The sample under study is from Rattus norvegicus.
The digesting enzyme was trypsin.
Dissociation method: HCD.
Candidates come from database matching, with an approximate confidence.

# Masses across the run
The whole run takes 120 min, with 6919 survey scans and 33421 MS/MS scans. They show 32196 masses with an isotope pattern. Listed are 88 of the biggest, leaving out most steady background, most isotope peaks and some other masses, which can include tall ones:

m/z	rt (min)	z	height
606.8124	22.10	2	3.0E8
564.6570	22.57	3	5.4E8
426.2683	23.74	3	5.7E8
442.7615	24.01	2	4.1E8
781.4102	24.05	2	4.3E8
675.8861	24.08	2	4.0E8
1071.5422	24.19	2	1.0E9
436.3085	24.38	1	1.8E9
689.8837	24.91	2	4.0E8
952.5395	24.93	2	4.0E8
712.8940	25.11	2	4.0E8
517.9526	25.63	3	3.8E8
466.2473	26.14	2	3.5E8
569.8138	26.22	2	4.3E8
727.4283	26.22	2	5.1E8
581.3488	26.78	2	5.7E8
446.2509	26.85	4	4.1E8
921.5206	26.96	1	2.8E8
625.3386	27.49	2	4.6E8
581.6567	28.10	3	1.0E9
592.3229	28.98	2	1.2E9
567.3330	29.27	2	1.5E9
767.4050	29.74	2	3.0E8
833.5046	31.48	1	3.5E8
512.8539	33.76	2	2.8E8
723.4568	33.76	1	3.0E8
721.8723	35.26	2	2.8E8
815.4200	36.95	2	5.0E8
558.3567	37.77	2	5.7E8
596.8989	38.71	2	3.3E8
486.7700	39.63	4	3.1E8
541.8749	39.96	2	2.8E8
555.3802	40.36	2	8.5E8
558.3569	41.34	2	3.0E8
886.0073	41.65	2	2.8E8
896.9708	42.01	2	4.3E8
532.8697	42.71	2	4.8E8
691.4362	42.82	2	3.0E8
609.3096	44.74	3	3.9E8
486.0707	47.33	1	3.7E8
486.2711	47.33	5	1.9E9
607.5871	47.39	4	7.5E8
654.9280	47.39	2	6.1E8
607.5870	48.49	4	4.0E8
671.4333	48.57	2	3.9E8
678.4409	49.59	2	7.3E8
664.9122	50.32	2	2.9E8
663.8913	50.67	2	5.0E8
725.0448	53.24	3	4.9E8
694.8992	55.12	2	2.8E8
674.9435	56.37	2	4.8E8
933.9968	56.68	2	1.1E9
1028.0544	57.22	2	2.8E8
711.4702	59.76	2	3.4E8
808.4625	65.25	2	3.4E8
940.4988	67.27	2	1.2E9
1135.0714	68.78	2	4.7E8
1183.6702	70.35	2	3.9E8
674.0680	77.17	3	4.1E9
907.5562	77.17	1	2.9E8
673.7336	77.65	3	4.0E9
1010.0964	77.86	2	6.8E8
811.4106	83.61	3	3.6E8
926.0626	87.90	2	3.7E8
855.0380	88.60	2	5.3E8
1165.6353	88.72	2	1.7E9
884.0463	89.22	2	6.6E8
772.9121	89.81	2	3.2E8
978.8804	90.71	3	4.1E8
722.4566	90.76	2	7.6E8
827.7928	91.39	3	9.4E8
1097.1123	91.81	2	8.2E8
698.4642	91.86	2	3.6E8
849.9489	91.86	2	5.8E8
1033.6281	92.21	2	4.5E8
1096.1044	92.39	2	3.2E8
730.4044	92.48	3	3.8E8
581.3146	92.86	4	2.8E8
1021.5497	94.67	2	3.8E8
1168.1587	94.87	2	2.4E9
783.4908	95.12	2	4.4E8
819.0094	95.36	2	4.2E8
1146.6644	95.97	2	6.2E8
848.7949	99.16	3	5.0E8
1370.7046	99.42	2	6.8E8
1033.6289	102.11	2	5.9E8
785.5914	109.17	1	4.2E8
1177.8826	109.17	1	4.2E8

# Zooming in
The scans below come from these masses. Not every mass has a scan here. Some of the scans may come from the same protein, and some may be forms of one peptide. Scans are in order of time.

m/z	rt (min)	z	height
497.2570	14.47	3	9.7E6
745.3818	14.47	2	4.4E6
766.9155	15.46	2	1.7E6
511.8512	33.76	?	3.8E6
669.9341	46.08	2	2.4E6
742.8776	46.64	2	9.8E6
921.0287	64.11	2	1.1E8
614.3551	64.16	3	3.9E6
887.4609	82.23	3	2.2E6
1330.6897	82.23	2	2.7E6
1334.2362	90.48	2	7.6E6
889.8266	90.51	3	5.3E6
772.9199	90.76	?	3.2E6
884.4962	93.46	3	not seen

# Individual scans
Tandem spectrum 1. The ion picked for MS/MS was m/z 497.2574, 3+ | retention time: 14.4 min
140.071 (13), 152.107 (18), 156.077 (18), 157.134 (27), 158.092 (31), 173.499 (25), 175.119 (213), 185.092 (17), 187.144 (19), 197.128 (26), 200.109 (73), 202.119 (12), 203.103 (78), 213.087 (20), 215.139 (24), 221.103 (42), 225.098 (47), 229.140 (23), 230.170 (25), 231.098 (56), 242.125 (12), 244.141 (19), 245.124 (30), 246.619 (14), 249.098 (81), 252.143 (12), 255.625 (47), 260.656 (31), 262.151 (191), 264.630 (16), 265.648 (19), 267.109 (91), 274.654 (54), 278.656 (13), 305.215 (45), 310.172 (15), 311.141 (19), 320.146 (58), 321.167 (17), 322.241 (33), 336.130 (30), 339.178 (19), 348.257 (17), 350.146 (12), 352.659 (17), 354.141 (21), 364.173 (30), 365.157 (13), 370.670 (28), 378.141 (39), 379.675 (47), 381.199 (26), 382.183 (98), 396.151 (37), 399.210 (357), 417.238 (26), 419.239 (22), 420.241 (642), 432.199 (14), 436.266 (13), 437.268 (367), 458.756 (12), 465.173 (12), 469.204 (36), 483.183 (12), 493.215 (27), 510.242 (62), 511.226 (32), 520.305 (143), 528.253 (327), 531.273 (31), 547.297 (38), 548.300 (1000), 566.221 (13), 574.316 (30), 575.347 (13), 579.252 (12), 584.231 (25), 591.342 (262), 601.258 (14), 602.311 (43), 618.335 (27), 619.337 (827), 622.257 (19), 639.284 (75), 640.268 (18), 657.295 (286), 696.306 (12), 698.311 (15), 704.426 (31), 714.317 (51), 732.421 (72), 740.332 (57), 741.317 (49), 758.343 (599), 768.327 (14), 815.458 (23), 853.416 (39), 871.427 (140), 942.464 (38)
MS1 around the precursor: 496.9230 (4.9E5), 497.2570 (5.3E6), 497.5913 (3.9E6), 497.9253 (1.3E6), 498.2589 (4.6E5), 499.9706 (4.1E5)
Best match: (+304.21)-DQALTEEHSR
Estimated confidence: 0.99
Protein: Alpha-actinin-1 (Actn1, Q9Z1P2)
Fragment assignments: 175.119 = y1; 262.151 = y2; 399.210 = y3; 200.109 = y3^2+; 528.253 = y4; 264.630 = y4^2+; 657.295 = y5; 758.343 = y6; 379.675 = y6^2+; 871.427 = y7; 942.464 = y8; 420.241 = b1; 548.300 = b2; 619.337 = b3; 732.421 = b4; 158.092 = y1-17; 244.141 = y2-18; 245.124 = y2-17; 381.199 = y3-18; 382.183 = y3-17; 510.242 = y4-18; 511.226 = y4-17; 255.625 = y4-18^2+; 639.284 = y5-18; 640.268 = y5-17; 320.146 = y5-18^2+; 740.332 = y6-18; 741.317 = y6-17; 370.670 = y6-18^2+; 853.416 = y7-18; 531.273 = b2-17; 602.311 = b3-17; 815.458 = b5-18; 520.305 = a2; 591.342 = a3; 704.426 = a4; 187.144 = internal LT-28; 197.128 = internal LT-18; 203.103 = internal TE-28; 213.087 = internal TE-18; 215.139 = internal LT; 225.098 = internal HS; 231.098 = internal TE; 249.098 = internal EH-18; 267.109 = internal EH; 336.130 = internal EHS-18; 354.141 = internal EHS; 378.141 = internal EEH-18; 396.151 = internal EEH; 483.183 = internal EEHS; 305.215 = cleaved tag

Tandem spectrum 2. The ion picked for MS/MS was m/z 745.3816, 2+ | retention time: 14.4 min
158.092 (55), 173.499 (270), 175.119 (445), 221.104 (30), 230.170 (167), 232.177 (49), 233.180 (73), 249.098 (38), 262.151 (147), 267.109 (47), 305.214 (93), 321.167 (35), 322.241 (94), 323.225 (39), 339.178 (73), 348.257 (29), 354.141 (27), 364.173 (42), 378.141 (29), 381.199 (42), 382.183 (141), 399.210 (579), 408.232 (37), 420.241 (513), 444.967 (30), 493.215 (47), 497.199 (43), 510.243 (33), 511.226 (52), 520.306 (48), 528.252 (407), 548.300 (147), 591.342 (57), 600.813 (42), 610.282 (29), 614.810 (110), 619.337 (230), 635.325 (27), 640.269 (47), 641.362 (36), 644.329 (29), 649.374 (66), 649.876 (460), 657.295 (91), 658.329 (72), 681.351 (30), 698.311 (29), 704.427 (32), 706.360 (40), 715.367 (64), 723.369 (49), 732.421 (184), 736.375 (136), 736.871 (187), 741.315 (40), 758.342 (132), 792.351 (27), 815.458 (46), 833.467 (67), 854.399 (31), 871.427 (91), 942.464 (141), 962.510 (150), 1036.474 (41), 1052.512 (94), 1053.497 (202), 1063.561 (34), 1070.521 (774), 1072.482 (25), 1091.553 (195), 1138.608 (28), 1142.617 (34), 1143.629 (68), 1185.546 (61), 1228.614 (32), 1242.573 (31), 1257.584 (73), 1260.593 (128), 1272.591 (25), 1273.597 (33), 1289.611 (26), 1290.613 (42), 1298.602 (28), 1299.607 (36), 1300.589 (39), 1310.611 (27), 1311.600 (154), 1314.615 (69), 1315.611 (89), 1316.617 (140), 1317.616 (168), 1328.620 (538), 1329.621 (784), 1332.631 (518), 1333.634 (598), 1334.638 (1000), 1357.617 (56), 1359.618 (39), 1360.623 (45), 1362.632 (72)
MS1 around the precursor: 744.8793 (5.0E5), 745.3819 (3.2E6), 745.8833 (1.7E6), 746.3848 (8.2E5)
Same neutral mass as scan 1, in a different charge state and at about the same time. The peaks in common include that scan's y1, y2, y3, y4, y5, y6, y7 and y8.
Best match: (+304.21)-DQALTEEHSR
Estimated confidence: 0.99
Protein: Alpha-actinin-1 (Actn1, Q9Z1P2)
Fragment assignments: 175.119 = y1; 262.151 = y2; 399.210 = y3; 528.252 = y4; 657.295 = y5; 758.342 = y6; 871.427 = y7; 942.464 = y8; 1070.521 = y9; 420.241 = b1; 548.300 = b2; 619.337 = b3; 732.421 = b4; 833.467 = b5; 962.510 = b6; 1091.553 = b7; 1228.614 = b8; 614.810 = b8^2+; 658.329 = b9^2+; 158.092 = y1-17; 381.199 = y3-18; 382.183 = y3-17; 510.243 = y4-18; 511.226 = y4-17; 640.269 = y5-17; 741.315 = y6-17; 854.399 = y7-17; 1052.512 = y9-18; 1053.497 = y9-17; 815.458 = b5-18; 520.306 = a2; 591.342 = a3; 704.427 = a4; 1063.561 = a7; 736.375 = precursor-18^2+; 736.871 = precursor-17^2+; 249.098 = internal EH-18; 267.109 = internal EH; 354.141 = internal EHS; 497.199 = internal TEEH; 305.214 = cleaved tag

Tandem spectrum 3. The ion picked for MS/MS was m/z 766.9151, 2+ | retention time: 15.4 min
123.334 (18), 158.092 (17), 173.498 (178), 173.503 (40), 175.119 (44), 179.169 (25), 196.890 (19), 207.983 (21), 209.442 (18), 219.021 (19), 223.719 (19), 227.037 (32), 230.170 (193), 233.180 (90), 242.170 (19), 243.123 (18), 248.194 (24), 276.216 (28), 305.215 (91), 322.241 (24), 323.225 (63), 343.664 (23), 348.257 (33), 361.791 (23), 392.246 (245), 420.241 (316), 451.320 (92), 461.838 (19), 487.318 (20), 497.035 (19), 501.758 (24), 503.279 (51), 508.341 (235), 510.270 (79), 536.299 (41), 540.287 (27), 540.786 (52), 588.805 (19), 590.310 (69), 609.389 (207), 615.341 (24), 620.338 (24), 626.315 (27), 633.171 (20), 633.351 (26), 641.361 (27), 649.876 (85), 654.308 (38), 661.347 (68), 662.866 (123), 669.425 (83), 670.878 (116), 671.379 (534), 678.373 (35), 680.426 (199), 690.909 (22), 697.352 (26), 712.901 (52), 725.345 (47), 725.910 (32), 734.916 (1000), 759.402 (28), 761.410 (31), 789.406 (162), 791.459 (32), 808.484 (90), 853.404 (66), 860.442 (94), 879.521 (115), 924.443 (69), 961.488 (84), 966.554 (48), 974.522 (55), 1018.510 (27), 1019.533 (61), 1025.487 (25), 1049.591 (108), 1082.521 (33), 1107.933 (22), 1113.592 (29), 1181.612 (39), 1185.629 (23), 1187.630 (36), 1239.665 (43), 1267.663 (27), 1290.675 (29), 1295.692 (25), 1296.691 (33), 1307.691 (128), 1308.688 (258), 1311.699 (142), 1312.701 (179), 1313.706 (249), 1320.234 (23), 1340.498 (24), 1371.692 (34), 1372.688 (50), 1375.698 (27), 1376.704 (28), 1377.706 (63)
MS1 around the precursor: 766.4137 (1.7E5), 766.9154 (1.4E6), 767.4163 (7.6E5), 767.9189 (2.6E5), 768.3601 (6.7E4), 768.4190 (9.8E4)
Best match: (+304.21)-DM(+15.99)SAQATGK(+304.21)
Estimated confidence: 0.99
Protein: Alanine--tRNA ligase, cytoplasmic (Aars1, P50475)
Fragment assignments: 451.320 = y1; 508.341 = y2; 609.389 = y3; 680.426 = y4; 808.484 = y5; 879.521 = y6; 966.554 = y7; 1113.592 = y8; 420.241 = b1; 654.308 = b3; 725.345 = b4; 853.404 = b5; 924.443 = b6; 1025.487 = b7; 791.459 = y5-17; 1049.591 = y8-64; 503.279 = b2-64; 590.310 = b3-64; 661.347 = b4-64; 789.406 = b5-64; 860.442 = b6-64; 961.488 = b7-64; 1018.510 = b8-64; 392.246 = a1; 626.315 = a3; 697.352 = a4; 734.916 = precursor-64^2+; 305.215 = cleaved tag

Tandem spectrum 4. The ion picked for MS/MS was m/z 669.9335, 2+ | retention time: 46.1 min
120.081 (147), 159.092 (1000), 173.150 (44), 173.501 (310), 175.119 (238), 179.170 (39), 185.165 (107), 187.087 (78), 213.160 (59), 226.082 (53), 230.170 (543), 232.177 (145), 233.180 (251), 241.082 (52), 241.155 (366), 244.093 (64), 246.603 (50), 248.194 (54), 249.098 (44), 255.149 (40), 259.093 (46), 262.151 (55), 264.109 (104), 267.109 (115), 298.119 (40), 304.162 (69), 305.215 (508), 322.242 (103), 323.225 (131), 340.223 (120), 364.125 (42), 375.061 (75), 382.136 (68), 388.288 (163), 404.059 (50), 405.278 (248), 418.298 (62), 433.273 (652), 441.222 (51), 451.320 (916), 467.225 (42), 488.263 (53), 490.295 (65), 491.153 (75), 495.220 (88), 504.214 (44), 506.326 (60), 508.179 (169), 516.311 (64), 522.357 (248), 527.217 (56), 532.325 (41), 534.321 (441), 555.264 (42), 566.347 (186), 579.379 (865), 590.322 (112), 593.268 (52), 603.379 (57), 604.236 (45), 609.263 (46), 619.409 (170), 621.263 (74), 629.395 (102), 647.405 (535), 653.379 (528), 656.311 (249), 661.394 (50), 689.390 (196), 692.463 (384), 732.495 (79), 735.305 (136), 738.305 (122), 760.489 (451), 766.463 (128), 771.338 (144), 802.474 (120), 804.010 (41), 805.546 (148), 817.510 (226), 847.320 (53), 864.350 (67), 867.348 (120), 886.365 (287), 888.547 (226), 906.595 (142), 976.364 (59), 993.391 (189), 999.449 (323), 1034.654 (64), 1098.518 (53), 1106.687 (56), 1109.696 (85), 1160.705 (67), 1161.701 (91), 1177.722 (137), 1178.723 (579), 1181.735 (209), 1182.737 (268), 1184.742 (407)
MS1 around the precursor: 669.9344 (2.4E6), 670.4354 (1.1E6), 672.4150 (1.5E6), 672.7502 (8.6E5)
Best match: (+304.21)-QTLLGAK(+304.21)
Estimated confidence: 0.99
Protein: Rho GTPase-activating protein 21 (Arhgap21, A0A8I6GDA1)
Fragment assignments: 451.320 = y1; 522.357 = y2; 579.379 = y3; 692.463 = y4; 805.546 = y5; 906.595 = y6; 433.273 = b1; 534.321 = b2; 647.405 = b3; 760.489 = b4; 817.510 = b5; 888.547 = b6; 516.311 = b2-18; 629.395 = b3-18; 405.278 = a1; 506.326 = a2; 619.409 = a3; 732.495 = a4; 305.215 = cleaved tag

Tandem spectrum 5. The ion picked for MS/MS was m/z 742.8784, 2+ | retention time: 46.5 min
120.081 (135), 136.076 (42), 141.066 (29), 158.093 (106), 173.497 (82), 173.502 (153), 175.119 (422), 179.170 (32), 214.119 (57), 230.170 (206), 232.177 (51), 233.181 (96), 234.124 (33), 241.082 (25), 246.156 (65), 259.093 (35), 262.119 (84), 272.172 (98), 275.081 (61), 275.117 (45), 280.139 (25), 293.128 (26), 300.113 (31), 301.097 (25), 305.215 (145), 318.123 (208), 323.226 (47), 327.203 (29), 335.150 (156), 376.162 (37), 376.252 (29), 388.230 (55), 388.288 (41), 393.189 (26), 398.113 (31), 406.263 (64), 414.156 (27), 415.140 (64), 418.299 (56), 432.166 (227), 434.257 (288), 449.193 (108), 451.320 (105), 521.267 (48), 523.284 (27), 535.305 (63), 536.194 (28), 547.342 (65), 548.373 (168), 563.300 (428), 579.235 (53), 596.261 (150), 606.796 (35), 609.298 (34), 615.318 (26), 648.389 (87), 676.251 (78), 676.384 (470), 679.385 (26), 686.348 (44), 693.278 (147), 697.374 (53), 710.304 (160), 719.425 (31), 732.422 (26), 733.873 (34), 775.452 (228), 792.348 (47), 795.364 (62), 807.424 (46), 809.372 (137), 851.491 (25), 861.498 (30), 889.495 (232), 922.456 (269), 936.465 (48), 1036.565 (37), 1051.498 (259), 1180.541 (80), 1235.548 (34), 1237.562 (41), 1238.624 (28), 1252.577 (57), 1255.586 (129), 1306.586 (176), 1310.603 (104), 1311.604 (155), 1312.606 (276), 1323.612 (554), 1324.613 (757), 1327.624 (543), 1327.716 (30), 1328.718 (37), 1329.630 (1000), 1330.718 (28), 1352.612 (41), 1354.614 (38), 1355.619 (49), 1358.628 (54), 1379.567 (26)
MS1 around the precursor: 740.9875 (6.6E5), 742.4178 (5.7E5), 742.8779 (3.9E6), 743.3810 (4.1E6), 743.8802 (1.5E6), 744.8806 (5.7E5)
Best match: (+304.21)-EEIVNFNC(+57.02)R
Estimated confidence: 0.99
Protein: Potassium/sodium hyperpolarization-activated cyclic nucleotide-gated channel 1 (Hcn1, Q9JKB0) (or a close relative)
Fragment assignments: 175.119 = y1; 335.150 = y2; 449.193 = y3; 596.261 = y4; 710.304 = y5; 809.372 = y6; 922.456 = y7; 1051.498 = y8; 434.257 = b1; 563.300 = b2; 676.384 = b3; 775.452 = b4; 889.495 = b5; 1036.565 = b6; 158.093 = y1-17; 318.123 = y2-17; 432.166 = y3-17; 579.235 = y4-17; 693.278 = y5-17; 792.348 = y6-17; 406.263 = a1; 535.305 = a2; 648.389 = a3; 861.498 = a5; 733.873 = precursor-18^2+; 327.203 = internal IVN; 376.162 = internal NFN; 536.194 = internal NFNC(+57.02); 120.081 = F immonium; 305.215 = cleaved tag

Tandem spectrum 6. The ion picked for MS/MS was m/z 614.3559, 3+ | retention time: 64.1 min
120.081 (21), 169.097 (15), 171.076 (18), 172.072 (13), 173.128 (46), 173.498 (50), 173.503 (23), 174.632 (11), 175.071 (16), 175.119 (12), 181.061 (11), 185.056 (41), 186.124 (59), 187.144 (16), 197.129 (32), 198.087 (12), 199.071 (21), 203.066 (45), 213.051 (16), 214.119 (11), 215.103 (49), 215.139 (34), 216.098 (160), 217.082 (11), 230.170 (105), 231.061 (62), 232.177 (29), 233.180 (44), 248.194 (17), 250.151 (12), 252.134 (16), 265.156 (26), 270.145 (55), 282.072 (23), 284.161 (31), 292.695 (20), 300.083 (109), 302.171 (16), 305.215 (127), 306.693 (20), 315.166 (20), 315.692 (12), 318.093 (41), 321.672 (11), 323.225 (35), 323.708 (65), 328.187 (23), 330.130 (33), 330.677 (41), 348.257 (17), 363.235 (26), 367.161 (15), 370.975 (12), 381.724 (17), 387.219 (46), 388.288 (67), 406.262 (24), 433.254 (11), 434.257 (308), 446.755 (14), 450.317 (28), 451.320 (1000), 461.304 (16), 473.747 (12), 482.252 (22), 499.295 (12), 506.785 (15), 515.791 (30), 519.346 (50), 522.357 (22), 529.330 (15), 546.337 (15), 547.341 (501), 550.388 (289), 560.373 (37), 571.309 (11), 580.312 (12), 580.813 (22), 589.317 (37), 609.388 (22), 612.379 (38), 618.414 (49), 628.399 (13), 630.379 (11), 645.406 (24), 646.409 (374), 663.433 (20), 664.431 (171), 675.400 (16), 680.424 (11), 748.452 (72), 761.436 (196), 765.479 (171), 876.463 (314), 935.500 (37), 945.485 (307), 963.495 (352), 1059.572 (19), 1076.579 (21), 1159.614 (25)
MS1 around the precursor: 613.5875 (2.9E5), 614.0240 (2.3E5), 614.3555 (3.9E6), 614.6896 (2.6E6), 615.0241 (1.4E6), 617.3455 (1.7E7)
Best match: (+304.21)-ELVDDSITNVK(+304.21)
Estimated confidence: 0.99
Protein: Protein-L-isoaspartate(D-aspartate) O-methyltransferase (Pcmt1, P22062)
Fragment assignments: 451.320 = y1; 550.388 = y2; 664.431 = y3; 765.479 = y4; 434.257 = b1; 547.341 = b2; 646.409 = b3; 761.436 = b4; 876.463 = b5; 963.495 = b6; 1076.579 = b7; 748.452 = y4-17; 589.317 = y8-18^2+; 529.330 = b2-18; 628.399 = b3-18; 945.485 = b6-18; 1159.614 = b8-18; 406.262 = a1; 519.346 = a2; 618.414 = a3; 935.500 = a6; 175.071 = internal DS-28; 185.056 = internal DS-18; 186.124 = internal NV-28; 187.144 = internal IT-28; 197.129 = internal IT-18; 198.087 = internal TN-18; 203.066 = internal DS; 214.119 = internal NV; 215.103 = internal VD; 215.139 = internal IT; 216.098 = internal TN; 231.061 = internal DD; 284.161 = internal SIT-18; 300.083 = internal DDS-18; 302.171 = internal SIT; 315.166 = internal TNV; 318.093 = internal DDS; 328.187 = internal LVD; 330.130 = internal VDD; 305.215 = cleaved tag

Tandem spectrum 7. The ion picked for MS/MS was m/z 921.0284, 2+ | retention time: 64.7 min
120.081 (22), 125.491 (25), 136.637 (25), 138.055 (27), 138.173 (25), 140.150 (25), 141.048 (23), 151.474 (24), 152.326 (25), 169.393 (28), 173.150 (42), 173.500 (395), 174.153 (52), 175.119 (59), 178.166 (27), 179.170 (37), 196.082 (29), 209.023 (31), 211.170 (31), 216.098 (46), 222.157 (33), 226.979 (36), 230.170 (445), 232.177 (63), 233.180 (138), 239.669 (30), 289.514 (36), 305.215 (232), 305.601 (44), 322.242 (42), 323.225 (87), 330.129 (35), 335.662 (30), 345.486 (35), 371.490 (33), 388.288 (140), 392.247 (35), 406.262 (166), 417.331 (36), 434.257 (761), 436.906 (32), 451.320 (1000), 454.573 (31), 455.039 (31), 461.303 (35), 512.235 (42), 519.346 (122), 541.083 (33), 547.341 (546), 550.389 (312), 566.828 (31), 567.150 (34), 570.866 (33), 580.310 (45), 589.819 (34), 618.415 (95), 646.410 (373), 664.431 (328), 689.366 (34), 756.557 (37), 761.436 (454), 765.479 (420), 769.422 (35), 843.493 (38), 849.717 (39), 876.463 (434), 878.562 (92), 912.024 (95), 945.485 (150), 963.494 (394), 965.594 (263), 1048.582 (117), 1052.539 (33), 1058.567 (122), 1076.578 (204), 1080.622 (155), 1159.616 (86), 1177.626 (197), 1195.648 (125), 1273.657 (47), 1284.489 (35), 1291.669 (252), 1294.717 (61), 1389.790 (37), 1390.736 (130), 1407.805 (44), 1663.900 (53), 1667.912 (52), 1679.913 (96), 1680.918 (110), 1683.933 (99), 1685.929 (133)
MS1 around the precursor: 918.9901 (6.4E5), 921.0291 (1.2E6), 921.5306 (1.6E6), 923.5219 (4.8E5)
Same neutral mass as scan 6, in a different charge state. Shared peaks include that scan's b4, b5, b6, b7, y1, y2, y3 and y4.
Best match: (+304.21)-ELVDDSITNVK(+304.21)
Estimated confidence: 0.99
Protein: Protein-L-isoaspartate(D-aspartate) O-methyltransferase (Pcmt1, P22062)
Fragment assignments: 451.320 = y1; 550.389 = y2; 664.431 = y3; 765.479 = y4; 878.562 = y5; 965.594 = y6; 1080.622 = y7; 1195.648 = y8; 1294.717 = y9; 1407.805 = y10; 434.257 = b1; 547.341 = b2; 646.410 = b3; 761.436 = b4; 876.463 = b5; 963.494 = b6; 1076.578 = b7; 1177.626 = b8; 1291.669 = b9; 1390.736 = b10; 589.819 = y8-17^2+; 1389.790 = y10-18; 945.485 = b6-18; 1058.567 = b7-18; 1159.616 = b8-18; 1273.657 = b9-18; 406.262 = a1; 519.346 = a2; 618.415 = a3; 1048.582 = a7; 912.024 = precursor-18^2+; 216.098 = internal TN; 330.129 = internal VDD; 305.215 = cleaved tag

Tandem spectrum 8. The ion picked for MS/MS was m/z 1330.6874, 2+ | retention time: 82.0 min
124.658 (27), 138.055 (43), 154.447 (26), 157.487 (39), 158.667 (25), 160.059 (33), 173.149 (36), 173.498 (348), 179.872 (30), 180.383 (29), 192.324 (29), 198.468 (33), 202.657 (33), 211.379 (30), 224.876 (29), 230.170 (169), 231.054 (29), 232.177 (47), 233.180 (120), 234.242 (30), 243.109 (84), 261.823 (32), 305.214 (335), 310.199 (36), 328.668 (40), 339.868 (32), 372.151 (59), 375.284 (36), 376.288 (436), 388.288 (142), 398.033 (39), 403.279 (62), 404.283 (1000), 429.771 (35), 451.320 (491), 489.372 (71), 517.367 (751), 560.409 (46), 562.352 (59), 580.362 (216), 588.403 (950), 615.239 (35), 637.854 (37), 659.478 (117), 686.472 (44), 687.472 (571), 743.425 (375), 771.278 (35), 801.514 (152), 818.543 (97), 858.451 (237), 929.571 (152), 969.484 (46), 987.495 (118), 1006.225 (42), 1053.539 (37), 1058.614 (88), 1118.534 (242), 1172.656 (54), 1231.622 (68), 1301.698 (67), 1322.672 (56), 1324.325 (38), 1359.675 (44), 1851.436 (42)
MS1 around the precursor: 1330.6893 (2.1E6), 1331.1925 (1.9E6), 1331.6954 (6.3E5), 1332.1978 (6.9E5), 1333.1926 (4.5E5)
Best match: (+304.21)-VLAVNQENEQLMEDYEK(+304.21)
Estimated confidence: 0.99
Protein: Alpha-actinin-1 (Actn1, Q9Z1P2)
Fragment assignments: 451.320 = y1; 580.362 = y2; 743.425 = y3; 858.451 = y4; 987.495 = y5; 1118.534 = y6; 1231.622 = y7; 1359.675 = y8; 404.283 = b1; 517.367 = b2; 588.403 = b3; 687.472 = b4; 801.514 = b5; 929.571 = b6; 1058.614 = b7; 1172.656 = b8; 1301.698 = b9; 562.352 = y2-18; 969.484 = y5-18; 376.288 = a1; 489.372 = a2; 560.409 = a3; 659.478 = a4; 243.109 = internal NQ; 372.151 = internal NQE; 305.214 = cleaved tag

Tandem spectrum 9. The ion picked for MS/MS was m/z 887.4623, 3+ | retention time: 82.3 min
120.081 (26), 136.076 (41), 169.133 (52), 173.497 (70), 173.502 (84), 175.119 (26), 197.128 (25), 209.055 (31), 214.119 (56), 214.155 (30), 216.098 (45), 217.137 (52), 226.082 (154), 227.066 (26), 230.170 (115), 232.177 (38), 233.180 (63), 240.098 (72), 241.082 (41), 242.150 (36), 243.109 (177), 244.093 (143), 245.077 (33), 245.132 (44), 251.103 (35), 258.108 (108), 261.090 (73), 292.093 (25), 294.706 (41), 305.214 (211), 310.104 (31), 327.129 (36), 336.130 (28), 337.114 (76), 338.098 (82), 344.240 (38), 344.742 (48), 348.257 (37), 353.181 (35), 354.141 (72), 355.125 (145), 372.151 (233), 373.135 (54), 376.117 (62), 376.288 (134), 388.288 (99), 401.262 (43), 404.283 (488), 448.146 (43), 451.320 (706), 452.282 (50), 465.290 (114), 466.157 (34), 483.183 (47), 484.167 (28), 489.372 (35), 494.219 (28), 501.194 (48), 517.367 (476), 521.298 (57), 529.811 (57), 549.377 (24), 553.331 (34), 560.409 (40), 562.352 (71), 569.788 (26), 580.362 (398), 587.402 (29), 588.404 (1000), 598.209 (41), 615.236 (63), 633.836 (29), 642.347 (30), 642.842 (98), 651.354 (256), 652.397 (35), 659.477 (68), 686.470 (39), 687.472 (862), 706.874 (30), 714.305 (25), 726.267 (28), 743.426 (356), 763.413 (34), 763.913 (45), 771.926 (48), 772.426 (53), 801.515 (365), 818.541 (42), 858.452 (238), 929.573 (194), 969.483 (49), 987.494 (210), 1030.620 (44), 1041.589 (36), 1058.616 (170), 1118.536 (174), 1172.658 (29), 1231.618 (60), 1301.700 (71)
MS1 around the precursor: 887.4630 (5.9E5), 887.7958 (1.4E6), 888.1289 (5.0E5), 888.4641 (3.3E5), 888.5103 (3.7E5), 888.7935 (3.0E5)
Same neutral mass as scan 8, at another charge and at about the same time. Recurring here: scan 8's b9, y1, y2, y3, y4, y5, y6 and y7.
Best match: (+304.21)-VLAVNQENEQLMEDYEK(+304.21)
Estimated confidence: 0.99
Protein: Alpha-actinin-1 (Actn1, Q9Z1P2)
Fragment assignments: 451.320 = y1; 580.362 = y2; 743.426 = y3; 858.452 = y4; 987.494 = y5; 1118.536 = y6; 1231.618 = y7; 404.283 = b1; 517.367 = b2; 588.404 = b3; 687.472 = b4; 801.515 = b5; 929.573 = b6; 1058.616 = b7; 1172.658 = b8; 1301.700 = b9; 562.352 = y2-18; 969.483 = y5-18; 1041.589 = b7-17; 376.288 = a1; 489.372 = a2; 560.409 = a3; 659.477 = a4; 1030.620 = a7; 214.119 = internal VN; 214.155 = internal QL-28; 216.098 = internal EN-28; 217.137 = internal LM-28; 226.082 = internal EN-18; 227.066 = internal ED-18; 240.098 = internal QE-18; 242.150 = internal QL; 243.109 = internal NQ; 244.093 = internal EN; 245.077 = internal ED; 245.132 = internal LM; 258.108 = internal QE; 261.090 = internal ME; 354.141 = internal NQE-18; 355.125 = internal ENE-18; 372.151 = internal NQE; 373.135 = internal ENE; 376.117 = internal MED; 501.194 = internal QENE; 136.076 = Y immonium; 305.214 = cleaved tag

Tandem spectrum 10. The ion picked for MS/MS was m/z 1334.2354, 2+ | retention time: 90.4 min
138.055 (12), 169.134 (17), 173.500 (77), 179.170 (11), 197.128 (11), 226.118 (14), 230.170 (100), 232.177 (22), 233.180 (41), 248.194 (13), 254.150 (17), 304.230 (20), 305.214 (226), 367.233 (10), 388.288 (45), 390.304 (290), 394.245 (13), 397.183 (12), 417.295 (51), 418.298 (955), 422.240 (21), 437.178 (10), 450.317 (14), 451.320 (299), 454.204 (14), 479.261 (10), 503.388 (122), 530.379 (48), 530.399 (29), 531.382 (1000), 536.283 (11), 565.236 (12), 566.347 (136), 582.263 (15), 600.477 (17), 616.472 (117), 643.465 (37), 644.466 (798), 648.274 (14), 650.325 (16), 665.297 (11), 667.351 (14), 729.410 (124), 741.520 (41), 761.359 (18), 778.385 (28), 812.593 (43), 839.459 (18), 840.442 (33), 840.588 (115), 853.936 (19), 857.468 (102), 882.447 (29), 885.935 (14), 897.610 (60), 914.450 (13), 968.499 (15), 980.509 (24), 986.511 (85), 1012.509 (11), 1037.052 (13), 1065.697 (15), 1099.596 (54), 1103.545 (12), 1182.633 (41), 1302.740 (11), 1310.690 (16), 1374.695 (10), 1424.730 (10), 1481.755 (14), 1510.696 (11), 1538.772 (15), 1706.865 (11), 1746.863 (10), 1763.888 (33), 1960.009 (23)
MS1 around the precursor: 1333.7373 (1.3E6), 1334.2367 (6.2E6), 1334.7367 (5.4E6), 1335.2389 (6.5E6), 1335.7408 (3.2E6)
Best match: (+304.21)-LILPVGPAGGNQM(+15.99)LEQYDK(+304.21)
Estimated confidence: 0.99
Protein: Protein-L-isoaspartate(D-aspartate) O-methyltransferase (Pcmt1, P22062)
Fragment assignments: 451.320 = y1; 566.347 = y2; 729.410 = y3; 857.468 = y4; 986.511 = y5; 1099.596 = y6; 1374.695 = y8; 885.935 = y13^2+; 914.450 = y14^2+; 1012.509 = y16^2+; 418.298 = b1; 531.382 = b2; 644.466 = b3; 741.520 = b4; 840.588 = b5; 897.610 = b6; 1065.697 = b8; 839.459 = y4-18; 840.442 = y4-17; 968.499 = y5-18; 1182.633 = y7-64; 1310.690 = y8-64; 1424.730 = y9-64; 1481.755 = y10-64; 1538.772 = y11-64; 1706.865 = y13-64; 853.936 = y13-64^2+; 1763.888 = y14-64; 882.447 = y14-64^2+; 1960.009 = y16-64; 980.509 = y16-64^2+; 390.304 = a1; 503.388 = a2; 616.472 = a3; 812.593 = a5; 169.134 = internal PV-28; 197.128 = internal PV; 226.118 = internal GPA; 254.150 = internal PVG; 367.233 = internal LPVG; 397.183 = internal PAGGN; 422.240 = internal PVGPA; 479.261 = internal PVGPAG; 305.214 = cleaved tag

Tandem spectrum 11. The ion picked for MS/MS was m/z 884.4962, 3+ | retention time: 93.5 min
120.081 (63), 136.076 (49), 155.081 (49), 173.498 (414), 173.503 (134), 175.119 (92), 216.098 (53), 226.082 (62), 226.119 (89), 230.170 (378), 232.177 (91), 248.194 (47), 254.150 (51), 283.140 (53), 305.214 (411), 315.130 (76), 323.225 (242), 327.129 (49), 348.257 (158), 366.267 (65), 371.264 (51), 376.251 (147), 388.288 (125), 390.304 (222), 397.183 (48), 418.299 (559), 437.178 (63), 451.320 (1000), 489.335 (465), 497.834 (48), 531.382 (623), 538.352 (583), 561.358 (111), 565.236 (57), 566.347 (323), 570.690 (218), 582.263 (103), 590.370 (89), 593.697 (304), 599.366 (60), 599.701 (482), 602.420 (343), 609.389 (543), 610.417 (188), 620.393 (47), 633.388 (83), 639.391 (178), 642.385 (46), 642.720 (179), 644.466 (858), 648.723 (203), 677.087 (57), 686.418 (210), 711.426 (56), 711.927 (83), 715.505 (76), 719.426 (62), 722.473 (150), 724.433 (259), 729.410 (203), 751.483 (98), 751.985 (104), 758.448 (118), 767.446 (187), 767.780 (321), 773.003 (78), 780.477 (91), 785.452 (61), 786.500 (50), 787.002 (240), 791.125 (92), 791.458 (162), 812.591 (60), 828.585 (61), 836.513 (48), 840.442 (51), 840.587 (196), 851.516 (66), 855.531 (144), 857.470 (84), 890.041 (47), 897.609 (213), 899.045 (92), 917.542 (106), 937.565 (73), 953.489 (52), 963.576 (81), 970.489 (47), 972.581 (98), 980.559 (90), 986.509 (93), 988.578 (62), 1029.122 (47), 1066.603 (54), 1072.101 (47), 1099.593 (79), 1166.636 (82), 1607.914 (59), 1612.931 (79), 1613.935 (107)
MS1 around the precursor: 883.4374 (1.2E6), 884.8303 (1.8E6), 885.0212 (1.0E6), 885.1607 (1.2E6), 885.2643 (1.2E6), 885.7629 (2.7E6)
Relative to scan 10, this peptide measures about 15.99 Da lighter. Shared peaks include scan 10's b5, b6, y1, y2, y3, y4, y5 and y6.
Best match: (+304.21)-LILPVGPAGGNQMLEQYDK(+304.21)
Estimated confidence: 0.99
Protein: Protein-L-isoaspartate(D-aspartate) O-methyltransferase (Pcmt1, P22062)
Fragment assignments: 451.320 = y1; 566.347 = y2; 729.410 = y3; 857.470 = y4; 986.509 = y5; 1099.593 = y6; 418.299 = b1; 531.382 = b2; 644.466 = b3; 840.587 = b5; 897.609 = b6; 840.442 = y4-17; 390.304 = a1; 812.591 = a5; 226.119 = internal GPA; 254.150 = internal PVG; 283.140 = internal GPAG; 397.183 = internal PAGGN; 136.076 = Y immonium; 305.214 = cleaved tag

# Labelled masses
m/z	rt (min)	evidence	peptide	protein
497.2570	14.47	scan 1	(+304.21)-DQALTEEHSR	Actn1
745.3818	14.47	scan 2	(+304.21)-DQALTEEHSR	Actn1
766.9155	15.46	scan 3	(+304.21)-DM(+15.99)SAQATGK(+304.21)	Aars1
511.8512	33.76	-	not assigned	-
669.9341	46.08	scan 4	(+304.21)-QTLLGAK(+304.21)	Arhgap21
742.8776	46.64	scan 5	(+304.21)-EEIVNFNC(+57.02)R	Hcn1 (or a close relative)
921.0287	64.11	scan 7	(+304.21)-ELVDDSITNVK(+304.21)	Pcmt1
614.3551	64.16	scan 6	(+304.21)-ELVDDSITNVK(+304.21)	Pcmt1
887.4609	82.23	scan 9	(+304.21)-VLAVNQENEQLMEDYEK(+304.21)	Actn1
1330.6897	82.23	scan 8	(+304.21)-VLAVNQENEQLMEDYEK(+304.21)	Actn1
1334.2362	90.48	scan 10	(+304.21)-LILPVGPAGGNQM(+15.99)LEQYDK(+304.21)	Pcmt1
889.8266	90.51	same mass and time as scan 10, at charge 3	(+304.21)-LILPVGPAGGNQM(+15.99)LEQYDK(+304.21)	Pcmt1
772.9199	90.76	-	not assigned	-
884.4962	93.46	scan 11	(+304.21)-LILPVGPAGGNQMLEQYDK(+304.21)	Pcmt1

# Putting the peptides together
- Scans 1, 2, 8 and 9: 2 peptides of Alpha-actinin-1 (Actn1, Q9Z1P2). These scans cover residues 265-281 and 615-624 of its 892 residues.
- Scans 6, 7, 10 and 11: 2 peptides of Protein-L-isoaspartate(D-aspartate) O-methyltransferase (Pcmt1, P22062). These scans cover residues 114-124 and 179-197 of its 227 residues.